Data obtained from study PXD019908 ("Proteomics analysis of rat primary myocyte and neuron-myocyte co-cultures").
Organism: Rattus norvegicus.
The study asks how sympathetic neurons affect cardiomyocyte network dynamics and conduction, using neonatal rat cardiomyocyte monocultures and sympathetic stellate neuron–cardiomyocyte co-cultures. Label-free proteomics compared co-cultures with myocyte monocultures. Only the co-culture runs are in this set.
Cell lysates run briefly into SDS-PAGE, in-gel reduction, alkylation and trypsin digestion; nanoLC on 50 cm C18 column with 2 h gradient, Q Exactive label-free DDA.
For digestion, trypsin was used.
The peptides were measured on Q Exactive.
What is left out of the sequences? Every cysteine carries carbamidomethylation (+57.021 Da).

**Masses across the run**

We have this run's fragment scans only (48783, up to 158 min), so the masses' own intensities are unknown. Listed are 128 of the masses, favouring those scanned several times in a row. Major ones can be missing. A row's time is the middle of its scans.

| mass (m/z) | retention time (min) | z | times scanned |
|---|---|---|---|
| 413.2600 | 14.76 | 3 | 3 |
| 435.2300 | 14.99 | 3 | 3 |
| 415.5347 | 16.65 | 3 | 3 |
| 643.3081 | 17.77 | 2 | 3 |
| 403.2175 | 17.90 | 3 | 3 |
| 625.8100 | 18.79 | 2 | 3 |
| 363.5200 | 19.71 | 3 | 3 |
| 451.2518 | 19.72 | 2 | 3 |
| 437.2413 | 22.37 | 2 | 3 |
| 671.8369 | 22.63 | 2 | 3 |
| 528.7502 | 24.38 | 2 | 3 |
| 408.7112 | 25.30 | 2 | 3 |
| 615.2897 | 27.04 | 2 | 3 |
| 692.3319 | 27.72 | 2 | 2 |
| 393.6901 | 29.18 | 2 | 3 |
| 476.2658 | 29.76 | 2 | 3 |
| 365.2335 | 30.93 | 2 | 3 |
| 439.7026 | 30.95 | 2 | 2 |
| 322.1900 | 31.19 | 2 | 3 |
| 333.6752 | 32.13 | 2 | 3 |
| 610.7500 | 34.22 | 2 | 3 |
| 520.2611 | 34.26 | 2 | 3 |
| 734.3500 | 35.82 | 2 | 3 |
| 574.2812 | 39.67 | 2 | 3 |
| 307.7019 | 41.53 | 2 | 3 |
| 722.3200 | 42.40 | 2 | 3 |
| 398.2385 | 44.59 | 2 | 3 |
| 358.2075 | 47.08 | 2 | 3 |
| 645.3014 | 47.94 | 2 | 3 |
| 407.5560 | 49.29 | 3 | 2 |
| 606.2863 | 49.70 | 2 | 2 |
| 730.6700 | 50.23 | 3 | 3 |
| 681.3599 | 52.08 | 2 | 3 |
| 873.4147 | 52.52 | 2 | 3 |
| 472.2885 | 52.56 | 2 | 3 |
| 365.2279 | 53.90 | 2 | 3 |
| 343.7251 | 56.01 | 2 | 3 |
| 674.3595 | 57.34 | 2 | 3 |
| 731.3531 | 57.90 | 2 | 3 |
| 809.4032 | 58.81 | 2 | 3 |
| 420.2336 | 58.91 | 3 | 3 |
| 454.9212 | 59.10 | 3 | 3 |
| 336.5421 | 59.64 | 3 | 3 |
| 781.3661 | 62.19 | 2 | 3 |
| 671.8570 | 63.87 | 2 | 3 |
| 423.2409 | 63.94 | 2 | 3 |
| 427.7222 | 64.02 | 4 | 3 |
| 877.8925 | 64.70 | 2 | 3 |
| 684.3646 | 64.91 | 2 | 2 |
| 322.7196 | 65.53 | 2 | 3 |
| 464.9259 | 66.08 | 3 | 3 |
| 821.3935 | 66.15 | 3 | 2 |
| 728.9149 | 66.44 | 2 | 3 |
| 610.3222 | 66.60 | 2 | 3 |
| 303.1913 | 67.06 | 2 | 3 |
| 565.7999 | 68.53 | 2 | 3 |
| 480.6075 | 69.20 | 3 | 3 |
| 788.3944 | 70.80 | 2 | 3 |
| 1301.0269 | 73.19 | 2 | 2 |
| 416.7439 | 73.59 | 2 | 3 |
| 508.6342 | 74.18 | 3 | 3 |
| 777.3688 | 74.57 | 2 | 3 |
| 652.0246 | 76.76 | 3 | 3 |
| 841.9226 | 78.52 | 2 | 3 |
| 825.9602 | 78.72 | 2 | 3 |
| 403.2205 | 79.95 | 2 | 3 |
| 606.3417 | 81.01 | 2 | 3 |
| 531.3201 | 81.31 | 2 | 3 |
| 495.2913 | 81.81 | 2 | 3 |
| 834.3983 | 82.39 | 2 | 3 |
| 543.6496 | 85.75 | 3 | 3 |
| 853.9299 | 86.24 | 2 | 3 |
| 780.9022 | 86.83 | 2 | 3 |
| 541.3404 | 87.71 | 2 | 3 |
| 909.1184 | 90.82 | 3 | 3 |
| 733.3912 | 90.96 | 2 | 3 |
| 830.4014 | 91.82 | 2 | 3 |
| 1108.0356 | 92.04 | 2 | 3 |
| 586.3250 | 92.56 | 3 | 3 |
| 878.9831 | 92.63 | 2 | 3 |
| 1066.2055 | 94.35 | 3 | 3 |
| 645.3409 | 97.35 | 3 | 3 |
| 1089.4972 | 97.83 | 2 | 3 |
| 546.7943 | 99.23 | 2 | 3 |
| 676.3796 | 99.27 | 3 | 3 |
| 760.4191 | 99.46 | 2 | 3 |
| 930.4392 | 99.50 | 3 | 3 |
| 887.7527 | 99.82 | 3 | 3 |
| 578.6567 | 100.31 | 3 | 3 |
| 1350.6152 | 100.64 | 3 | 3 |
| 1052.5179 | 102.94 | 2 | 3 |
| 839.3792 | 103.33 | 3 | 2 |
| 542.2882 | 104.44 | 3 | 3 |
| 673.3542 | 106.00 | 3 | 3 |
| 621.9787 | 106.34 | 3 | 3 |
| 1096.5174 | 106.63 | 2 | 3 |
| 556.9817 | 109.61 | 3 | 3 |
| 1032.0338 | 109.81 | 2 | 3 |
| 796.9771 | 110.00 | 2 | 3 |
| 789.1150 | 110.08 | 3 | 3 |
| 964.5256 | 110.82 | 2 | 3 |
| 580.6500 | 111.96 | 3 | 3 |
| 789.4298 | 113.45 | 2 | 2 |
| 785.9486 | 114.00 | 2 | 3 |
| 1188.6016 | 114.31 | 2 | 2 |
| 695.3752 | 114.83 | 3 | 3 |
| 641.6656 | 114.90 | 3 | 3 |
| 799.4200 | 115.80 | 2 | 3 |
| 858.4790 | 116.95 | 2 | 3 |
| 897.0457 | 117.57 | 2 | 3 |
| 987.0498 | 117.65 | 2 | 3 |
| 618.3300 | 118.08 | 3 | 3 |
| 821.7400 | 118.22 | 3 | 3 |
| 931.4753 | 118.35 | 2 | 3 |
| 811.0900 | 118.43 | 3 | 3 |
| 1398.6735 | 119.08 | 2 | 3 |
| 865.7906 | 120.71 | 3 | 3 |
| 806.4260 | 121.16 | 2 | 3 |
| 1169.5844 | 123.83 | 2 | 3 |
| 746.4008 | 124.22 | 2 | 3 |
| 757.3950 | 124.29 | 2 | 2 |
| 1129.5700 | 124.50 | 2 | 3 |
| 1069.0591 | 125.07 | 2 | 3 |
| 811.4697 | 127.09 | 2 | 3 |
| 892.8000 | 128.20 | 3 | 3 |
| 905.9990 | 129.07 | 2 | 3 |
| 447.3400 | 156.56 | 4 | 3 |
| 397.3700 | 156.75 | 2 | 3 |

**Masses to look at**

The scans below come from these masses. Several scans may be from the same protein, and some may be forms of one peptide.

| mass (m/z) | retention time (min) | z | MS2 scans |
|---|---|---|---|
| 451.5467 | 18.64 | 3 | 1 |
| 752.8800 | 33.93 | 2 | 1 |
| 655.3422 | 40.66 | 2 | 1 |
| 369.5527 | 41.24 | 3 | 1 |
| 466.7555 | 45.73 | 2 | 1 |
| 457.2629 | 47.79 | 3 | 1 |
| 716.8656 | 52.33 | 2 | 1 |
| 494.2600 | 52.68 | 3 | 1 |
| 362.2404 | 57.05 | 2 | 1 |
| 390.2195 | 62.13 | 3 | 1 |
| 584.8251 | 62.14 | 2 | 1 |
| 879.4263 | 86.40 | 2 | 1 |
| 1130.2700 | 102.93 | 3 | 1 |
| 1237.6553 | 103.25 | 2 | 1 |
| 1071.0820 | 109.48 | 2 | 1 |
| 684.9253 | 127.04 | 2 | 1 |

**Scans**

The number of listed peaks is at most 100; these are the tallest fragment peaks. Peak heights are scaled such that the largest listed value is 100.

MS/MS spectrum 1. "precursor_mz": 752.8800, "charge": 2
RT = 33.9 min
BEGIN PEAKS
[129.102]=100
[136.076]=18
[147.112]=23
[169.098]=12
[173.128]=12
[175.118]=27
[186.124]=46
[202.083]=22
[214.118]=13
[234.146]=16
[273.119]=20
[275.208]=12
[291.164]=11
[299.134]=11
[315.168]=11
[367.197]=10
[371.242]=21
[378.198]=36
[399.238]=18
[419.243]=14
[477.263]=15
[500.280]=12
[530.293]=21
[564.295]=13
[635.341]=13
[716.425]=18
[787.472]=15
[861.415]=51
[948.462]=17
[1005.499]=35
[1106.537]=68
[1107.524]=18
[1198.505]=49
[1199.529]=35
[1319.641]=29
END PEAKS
Fragment ions: 129.102 is y1-H2O, 147.112 is y1, 169.098 is b2-NH3, 186.124 is b2, 214.118 is int GGV, 234.146 is y2, 291.164 is y3, 315.168 is int GGVT, 371.242 is a5, 378.198 is y4, 399.238 is b5, 477.263 is y5, 500.280 is b6, 564.295 is y6, 635.341 is y7, 861.415 is y9, 948.462 is y10, 1005.499 is y11, 1106.537 is y12, 1319.641 is y15
Best candidate: GKGGVTGSPEASVSGSK
Confidence: 99%

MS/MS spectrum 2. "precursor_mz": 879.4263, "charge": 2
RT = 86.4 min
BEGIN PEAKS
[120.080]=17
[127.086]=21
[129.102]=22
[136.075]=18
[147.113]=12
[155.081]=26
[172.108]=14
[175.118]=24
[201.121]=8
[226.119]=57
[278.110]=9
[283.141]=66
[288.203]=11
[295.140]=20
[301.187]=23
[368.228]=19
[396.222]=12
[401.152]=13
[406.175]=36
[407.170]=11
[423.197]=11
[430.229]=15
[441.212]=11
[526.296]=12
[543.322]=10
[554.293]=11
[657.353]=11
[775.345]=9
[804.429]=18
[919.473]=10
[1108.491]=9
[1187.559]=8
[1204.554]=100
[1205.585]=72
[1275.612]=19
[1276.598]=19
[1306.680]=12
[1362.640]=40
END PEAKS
Fragment ions: 120.080 is immonium F, 127.086 is a2, 129.102 is y1-H2O, 147.113 is y1, 155.081 is b2, 201.121 is int IS, 226.119 is int PQ, 283.141 is b3, 301.187 is y3, 368.228 is a4, 396.222 is b4, 430.229 is y4, 526.296 is y5-NH3, 543.322 is y5, 554.293 is b6, 657.353 is y6, 804.429 is y7, 1187.559 is y11-NH3, 1204.554 is y11, 1275.612 is y12, 1362.640 is y13
Best candidate: GPQISAPGMDFNLEGPK
Confidence: 99%

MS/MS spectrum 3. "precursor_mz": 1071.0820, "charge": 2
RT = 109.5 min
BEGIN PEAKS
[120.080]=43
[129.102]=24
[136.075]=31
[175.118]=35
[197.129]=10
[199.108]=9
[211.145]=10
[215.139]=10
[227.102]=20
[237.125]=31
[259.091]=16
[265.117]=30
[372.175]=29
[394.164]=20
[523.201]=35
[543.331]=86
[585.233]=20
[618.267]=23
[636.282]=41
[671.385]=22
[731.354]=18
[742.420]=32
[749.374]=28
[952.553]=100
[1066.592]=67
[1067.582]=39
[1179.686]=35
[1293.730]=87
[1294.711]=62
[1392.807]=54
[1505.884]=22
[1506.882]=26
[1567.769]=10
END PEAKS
Fragment ions: 136.075 is immonium Y, 175.118 is y1, 211.145 is int PI, 237.125 is a2, 259.091 is int EE, 265.117 is b2, 372.175 is int EEL, 394.164 is b3, 523.201 is b4, 543.331 is y5, 618.267 is b5-H2O, 636.282 is b5, 671.385 is y6, 731.354 is b6-H2O, 742.420 is y7, 749.374 is b6, 952.553 is y9, 1066.592 is y10, 1179.686 is y11, 1293.730 is y12, 1392.807 is y13, 1505.884 is y14, 1506.882 is y14 isotope
Best candidate: TYEELLVNLNPIAQPLASR
Confidence: 99%

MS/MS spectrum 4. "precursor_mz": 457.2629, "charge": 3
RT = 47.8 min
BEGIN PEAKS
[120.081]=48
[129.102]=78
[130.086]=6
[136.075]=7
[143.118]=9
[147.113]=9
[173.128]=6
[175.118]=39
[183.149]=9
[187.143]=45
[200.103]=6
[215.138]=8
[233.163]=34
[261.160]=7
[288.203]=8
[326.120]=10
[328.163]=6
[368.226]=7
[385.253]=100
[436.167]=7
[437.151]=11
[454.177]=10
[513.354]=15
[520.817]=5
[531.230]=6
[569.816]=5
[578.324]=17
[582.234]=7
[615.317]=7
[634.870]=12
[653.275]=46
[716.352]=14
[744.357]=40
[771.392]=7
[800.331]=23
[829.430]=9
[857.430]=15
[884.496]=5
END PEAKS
Fragment ions: 175.118 is y1, 187.143 is a2, 215.138 is b2, 288.203 is y2, 368.226 is y3-NH3, 385.253 is y3, 513.354 is y4, 520.817 is y8++, 569.816 is y9-NH3++, 578.324 is y9++, 615.317 is b5, 634.870 is y10++, 716.352 is a6, 744.357 is b6, 857.430 is b7
Best candidate: TLDREELKPIR
Confidence: 99%

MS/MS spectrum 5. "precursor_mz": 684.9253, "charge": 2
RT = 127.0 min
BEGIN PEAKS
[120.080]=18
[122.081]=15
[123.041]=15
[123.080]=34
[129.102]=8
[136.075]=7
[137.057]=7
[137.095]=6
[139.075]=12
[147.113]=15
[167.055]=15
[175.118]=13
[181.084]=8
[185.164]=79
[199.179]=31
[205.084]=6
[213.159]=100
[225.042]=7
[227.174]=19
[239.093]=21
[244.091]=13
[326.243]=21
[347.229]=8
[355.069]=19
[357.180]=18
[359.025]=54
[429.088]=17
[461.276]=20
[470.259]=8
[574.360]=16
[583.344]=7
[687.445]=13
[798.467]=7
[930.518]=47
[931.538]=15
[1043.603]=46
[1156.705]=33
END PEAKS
Fragment ions: 129.102 is y1-H2O, 147.113 is y1, 185.164 is a2, 199.179 is int LI-CO, 213.159 is b2, 227.174 is int LI, 244.091 is int DQ, 326.243 is b3, 347.229 is y3, 357.180 is int LDQ, 461.276 is y4, 470.259 is int ILDQ, 574.360 is y5, 687.445 is y6, 798.467 is y7-NH3, 930.518 is y8, 1043.603 is y9, 1156.705 is y10
Best candidate: VLILDQLLNSIK
Confidence: 99%

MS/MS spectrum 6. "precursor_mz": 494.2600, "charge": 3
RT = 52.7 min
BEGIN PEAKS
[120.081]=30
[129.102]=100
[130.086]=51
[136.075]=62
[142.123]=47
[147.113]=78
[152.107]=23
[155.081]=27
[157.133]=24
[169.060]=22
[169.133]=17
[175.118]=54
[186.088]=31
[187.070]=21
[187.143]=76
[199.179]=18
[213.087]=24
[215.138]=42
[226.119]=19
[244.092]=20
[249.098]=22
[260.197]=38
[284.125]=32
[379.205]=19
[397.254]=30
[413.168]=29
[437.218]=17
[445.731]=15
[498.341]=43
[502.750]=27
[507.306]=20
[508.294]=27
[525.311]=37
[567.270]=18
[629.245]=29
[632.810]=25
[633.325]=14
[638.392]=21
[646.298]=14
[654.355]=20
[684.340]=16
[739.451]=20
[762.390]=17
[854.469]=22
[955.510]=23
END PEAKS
Fragment ions: 129.102 is y1-H2O, 130.086 is y1-NH3, 147.113 is y1, 260.197 is y2, 284.125 is int PGE, 379.205 is b4-H2O, 397.254 is y3, 413.168 is int PGEE, 508.294 is y4-NH3, 525.311 is y4, 638.392 is y5, 684.340 is y12++, 739.451 is y6, 854.469 is y7, 955.510 is y8
Best candidate: IPGEETDTIQHIK
Confidence: 99%

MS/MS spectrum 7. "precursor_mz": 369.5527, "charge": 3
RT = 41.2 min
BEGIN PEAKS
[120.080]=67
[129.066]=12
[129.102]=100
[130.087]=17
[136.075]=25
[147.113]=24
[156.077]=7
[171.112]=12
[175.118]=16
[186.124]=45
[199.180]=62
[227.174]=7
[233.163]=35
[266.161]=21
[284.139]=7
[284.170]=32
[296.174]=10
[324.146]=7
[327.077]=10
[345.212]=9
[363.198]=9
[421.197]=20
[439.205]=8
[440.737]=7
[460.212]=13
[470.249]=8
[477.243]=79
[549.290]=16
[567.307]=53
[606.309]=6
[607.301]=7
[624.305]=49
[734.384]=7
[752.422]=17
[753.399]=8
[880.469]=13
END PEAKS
Fragment ions: 129.102 is y1-H2O, 130.087 is y1-NH3, 147.113 is y1, 199.180 is a2, 227.174 is b2, 266.161 is y2-H2O, 284.170 is y2, 421.197 is int PWH, 440.737 is y8++, 470.249 is y3, 549.290 is y4-H2O, 567.307 is y4, 752.422 is y6, 880.469 is y8
Best candidate: IIGAGKPWHK
Confidence: 99%

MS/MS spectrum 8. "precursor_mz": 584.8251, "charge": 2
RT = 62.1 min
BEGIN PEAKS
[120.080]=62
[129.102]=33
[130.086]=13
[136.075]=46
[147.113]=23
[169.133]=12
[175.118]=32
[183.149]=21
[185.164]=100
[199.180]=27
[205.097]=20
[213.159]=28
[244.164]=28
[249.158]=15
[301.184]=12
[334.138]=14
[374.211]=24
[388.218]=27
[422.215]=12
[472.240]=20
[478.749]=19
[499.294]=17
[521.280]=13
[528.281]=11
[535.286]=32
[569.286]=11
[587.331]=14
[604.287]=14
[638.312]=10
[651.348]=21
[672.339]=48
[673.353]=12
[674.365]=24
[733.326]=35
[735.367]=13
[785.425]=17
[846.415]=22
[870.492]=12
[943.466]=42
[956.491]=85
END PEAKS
Fragment ions: 120.080 is immonium F, 129.102 is y1-H2O, 130.086 is y1-NH3, 147.113 is y1, 185.164 is a2, 213.159 is b2, 244.164 is y2, 301.184 is y3, 388.218 is y4, 422.215 is int GNLH, 478.749 is y9++, 528.281 is y10++, 535.286 is y5, 672.339 is y6, 785.425 is y7, 956.491 is y9
Best candidate: LVGNLHFSGPK
Confidence: 99%

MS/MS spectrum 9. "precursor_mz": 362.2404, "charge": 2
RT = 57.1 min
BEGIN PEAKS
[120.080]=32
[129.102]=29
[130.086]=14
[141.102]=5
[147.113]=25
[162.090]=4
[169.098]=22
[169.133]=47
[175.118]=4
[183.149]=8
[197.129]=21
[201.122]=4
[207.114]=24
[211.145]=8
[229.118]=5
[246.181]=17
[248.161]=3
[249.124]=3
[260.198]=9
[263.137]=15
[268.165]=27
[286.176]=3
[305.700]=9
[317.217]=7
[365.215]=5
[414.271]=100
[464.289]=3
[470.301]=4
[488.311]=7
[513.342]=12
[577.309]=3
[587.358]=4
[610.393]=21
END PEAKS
Fragment ions: 129.102 is y1-H2O, 130.086 is y1-NH3, 141.102 is int PA-CO, 147.113 is y1, 169.098 is int PA, 169.133 is int PV-CO, 183.149 is a2, 197.129 is int PV, 211.145 is b2, 246.181 is y2, 268.165 is int VPA, 305.700 is y6++, 317.217 is y3, 365.215 is int PVPA, 414.271 is y4, 464.289 is int PVPAV, 513.342 is y5, 610.393 is y6
Best candidate: LPVPAVK
Confidence: 95%

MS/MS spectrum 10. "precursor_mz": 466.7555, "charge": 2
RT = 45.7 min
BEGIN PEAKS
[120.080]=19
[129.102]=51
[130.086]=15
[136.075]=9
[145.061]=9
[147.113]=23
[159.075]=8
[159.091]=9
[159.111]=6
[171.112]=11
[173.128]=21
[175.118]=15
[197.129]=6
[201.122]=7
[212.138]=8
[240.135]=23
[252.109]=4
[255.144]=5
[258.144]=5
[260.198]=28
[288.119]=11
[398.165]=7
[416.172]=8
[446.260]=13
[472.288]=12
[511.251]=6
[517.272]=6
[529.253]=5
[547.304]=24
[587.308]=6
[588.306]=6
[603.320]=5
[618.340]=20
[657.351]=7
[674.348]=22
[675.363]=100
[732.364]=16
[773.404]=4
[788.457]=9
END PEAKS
Fragment ions: 129.102 is y1-H2O, 130.086 is y1-NH3, 145.061 is b2, 147.113 is y1, 159.075 is int TG, 171.112 is int LG, 173.128 is int SL-CO, 201.122 is int SL, 240.135 is b3-H2O, 258.144 is b3, 260.198 is y2, 288.119 is int TGE, 446.260 is y4, 547.304 is y5, 618.340 is y6, 657.351 is y7-H2O, 675.363 is y7, 788.457 is y8
Best candidate: GSLGATGELK
Confidence: 99%

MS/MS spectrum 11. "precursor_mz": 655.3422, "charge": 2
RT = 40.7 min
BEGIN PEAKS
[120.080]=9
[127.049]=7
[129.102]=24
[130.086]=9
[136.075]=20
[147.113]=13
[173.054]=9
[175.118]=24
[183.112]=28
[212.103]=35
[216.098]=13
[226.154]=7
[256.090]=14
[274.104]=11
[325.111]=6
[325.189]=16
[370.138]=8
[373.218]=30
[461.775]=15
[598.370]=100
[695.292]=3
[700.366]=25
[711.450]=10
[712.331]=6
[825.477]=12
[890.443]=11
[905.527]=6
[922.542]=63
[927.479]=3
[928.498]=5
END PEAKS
Fragment ions: 173.054 is b2, 175.118 is y1, 212.103 is int NP, 216.098 is int TN, 226.154 is int PK, 256.090 is b3-H2O, 274.104 is b3, 370.138 is b4-H2O, 373.218 is y3, 461.775 is y8++, 598.370 is y5, 695.292 is b7-NH3, 711.450 is y6, 712.331 is b7, 905.527 is y8-NH3, 922.542 is y8
Best candidate: GDTNPNIPKPTR
Confidence: 99%

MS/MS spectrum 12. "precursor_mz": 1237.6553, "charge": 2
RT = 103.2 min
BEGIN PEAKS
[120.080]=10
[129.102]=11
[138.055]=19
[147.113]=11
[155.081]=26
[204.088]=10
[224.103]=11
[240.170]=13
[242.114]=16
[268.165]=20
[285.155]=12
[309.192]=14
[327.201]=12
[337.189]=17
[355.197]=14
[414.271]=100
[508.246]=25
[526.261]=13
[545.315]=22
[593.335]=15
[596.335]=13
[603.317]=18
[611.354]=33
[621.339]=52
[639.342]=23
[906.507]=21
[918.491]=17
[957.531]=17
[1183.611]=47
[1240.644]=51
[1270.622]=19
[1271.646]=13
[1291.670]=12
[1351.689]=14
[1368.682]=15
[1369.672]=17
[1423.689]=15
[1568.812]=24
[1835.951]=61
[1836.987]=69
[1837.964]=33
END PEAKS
Fragment ions: 129.102 is y1-H2O, 147.113 is y1, 155.081 is b2, 224.103 is b3-H2O, 242.114 is b3, 268.165 is int GLP, 285.155 is int GNL, 327.201 is a4, 337.189 is b4-H2O, 355.197 is b4, 414.271 is y4, 508.246 is b7-H2O, 526.261 is b7, 545.315 is y5, 611.354 is a8, 621.339 is b8-H2O, 639.342 is b8, 906.507 is b11, 918.491 is y18++, 957.531 is y9, 1183.611 is y11, 1240.644 is y12, 1351.689 is y13-NH3, 1368.682 is y13, 1568.812 is y15, 1835.951 is y18
Best candidate: GPSIGGGLPGISIQGPEGNLQMPGIK
Confidence: 99%

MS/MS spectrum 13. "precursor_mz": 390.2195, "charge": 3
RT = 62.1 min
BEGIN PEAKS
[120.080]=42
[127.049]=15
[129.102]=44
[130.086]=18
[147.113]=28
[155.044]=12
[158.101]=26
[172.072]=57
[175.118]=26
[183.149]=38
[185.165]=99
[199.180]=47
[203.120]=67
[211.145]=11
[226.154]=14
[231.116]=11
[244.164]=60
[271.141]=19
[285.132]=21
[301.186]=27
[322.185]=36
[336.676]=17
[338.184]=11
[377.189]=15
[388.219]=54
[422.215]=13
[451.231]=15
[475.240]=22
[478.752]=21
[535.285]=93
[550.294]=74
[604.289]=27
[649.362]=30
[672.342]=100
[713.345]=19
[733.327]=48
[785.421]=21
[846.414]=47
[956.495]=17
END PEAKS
The same neutral mass as scan 8, at another charge and at about the same time. Shared peaks include that scan's y2, y3, y4, y5, y6, y7, y9 and y9++.
Fragment ions: 120.080 is immonium F, 129.102 is y1-H2O, 130.086 is y1-NH3, 147.113 is y1, 172.072 is int GN, 185.165 is a2, 226.154 is y2-H2O, 244.164 is y2, 271.141 is int VGN, 285.132 is int HF, 301.186 is y3, 336.676 is y6++, 388.219 is y4, 422.215 is int GNLH, 478.752 is y9++, 535.285 is y5, 672.342 is y6, 785.421 is y7, 956.495 is y9
Best candidate: LVGNLHFSGPK
Confidence: 99%

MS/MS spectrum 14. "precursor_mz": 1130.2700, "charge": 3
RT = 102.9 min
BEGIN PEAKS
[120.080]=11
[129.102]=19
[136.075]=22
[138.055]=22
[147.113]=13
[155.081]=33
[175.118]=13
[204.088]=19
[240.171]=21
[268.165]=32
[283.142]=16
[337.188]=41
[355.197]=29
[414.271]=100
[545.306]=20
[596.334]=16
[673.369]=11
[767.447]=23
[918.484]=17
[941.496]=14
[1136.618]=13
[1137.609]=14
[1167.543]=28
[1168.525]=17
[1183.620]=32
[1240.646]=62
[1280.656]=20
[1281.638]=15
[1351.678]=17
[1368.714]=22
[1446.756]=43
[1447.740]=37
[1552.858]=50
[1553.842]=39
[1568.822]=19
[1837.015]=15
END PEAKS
Fragment ions: 129.102 is y1-H2O, 147.113 is y1, 155.081 is int GP, 268.165 is int GLP, 283.142 is int QGP, 337.188 is y6++, 355.197 is int GPSI, 414.271 is y4, 545.306 is y5, 673.369 is y6, 918.484 is y18++, 1137.609 is b13-H2O, 1183.620 is y11, 1240.646 is y12, 1351.678 is y13-NH3, 1368.714 is y13, 1552.858 is b18, 1568.822 is y15
Best candidate: GSLGATGELKGPSIGGGLPGISIQGPEGNLQMPGIK picked at isotope +1
Confidence: 90%

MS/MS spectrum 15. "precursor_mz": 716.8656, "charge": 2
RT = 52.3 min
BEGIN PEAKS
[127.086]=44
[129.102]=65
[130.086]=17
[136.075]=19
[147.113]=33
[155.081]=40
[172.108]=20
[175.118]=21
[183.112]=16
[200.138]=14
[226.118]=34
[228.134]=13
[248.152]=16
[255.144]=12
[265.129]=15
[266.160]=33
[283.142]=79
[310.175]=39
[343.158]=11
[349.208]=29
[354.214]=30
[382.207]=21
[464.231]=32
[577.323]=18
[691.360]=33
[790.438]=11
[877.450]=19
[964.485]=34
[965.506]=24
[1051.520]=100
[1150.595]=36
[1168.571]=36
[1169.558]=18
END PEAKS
Fragment ions: 127.086 is a2, 129.102 is y1-H2O, 130.086 is y1-NH3, 147.113 is y1, 155.081 is b2, 200.138 is int QV-CO, 226.118 is int PQ, 228.134 is int QV, 255.144 is a3, 265.129 is b3-H2O, 283.142 is b3, 343.158 is int NLD, 349.208 is y3, 354.214 is a4, 382.207 is b4, 464.231 is y4, 577.323 is y5, 691.360 is y6, 790.438 is y7, 877.450 is y8, 964.485 is y9, 1051.520 is y10, 1150.595 is y11, 1168.571 is b12-NH3
Best candidate: GPQVSSSVNLDTTK
Confidence: 99%

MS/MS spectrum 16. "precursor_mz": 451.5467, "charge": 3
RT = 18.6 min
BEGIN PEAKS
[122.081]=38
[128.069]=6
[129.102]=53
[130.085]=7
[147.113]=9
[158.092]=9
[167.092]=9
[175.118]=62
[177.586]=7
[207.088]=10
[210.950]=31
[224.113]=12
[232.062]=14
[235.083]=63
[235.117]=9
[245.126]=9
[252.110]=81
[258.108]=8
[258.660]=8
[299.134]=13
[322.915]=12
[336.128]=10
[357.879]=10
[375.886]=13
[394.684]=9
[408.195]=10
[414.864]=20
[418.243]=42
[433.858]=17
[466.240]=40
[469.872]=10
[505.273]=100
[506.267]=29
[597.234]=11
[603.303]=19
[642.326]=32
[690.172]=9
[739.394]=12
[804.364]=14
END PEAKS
Fragment ions: 158.092 is y1-NH3, 175.118 is y1, 224.113 is a2, 235.083 is b2-NH3, 235.117 is int PH, 245.126 is y2-NH3, 252.110 is b2, 336.128 is b3-NH3, 418.243 is y4, 505.273 is y5, 597.234 is b6-NH3, 642.326 is y6, 739.394 is y7
Best candidate: NHTSSSPHSGVSR
Confidence: 99%

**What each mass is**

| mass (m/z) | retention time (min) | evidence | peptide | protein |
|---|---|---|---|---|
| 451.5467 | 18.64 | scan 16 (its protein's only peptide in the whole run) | NHTSSSPHSGVSR | Map3k3 (rests on one peptide) |
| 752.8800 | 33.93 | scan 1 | GKGGVTGSPEASVSGSK | Ahnak |
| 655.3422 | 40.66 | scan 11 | GDTNPNIPKPTR | Cpt1a |
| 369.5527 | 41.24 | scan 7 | IIGAGKPWHK | Csrp2 |
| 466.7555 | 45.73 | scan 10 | GSLGATGELK | Ahnak |
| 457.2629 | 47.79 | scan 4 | TLDREELKPIR | Cpt1a |
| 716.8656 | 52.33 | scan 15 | GPQVSSSVNLDTTK | Ahnak |
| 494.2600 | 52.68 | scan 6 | IPGEETDTIQHIK | Cpt1a |
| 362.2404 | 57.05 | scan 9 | LPVPAVK | Cpt1a |
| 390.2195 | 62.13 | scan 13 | LVGNLHFSGPK | Ahnak |
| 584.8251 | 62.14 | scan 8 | LVGNLHFSGPK | Ahnak |
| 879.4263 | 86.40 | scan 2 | GPQISAPGMDFNLEGPK | Ahnak |
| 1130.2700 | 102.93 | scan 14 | GSLGATGELKGPSIGGGLPGISIQGPEGNLQMPGIK picked at isotope +1 | Ahnak |
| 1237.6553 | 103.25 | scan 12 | GPSIGGGLPGISIQGPEGNLQMPGIK | Ahnak |
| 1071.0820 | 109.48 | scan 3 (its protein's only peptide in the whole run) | TYEELLVNLNPIAQPLASR | Nhp2 (rests on one peptide) |
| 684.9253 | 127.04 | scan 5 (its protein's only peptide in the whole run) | VLILDQLLNSIK | Heatr5a (rests on one peptide) |

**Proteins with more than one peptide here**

- Scans 1, 2, 8, 10, 12, 13, 14 and 15: 7 peptides of AHNAK nucleoprotein (Ahnak, A0ABK0LFP9). These scans cover residues 5246-5262, 5265-5300, 5394-5418 and 5519-5535 of its 5678 residues.
- Scans 4, 6, 9 and 11: 4 peptides of Carnitine O-palmitoyltransferase 1, liver isoform (Cpt1a, P32198). These scans cover residues 174-180, 285-295, 317-329 and 506-517 of its 773 residues.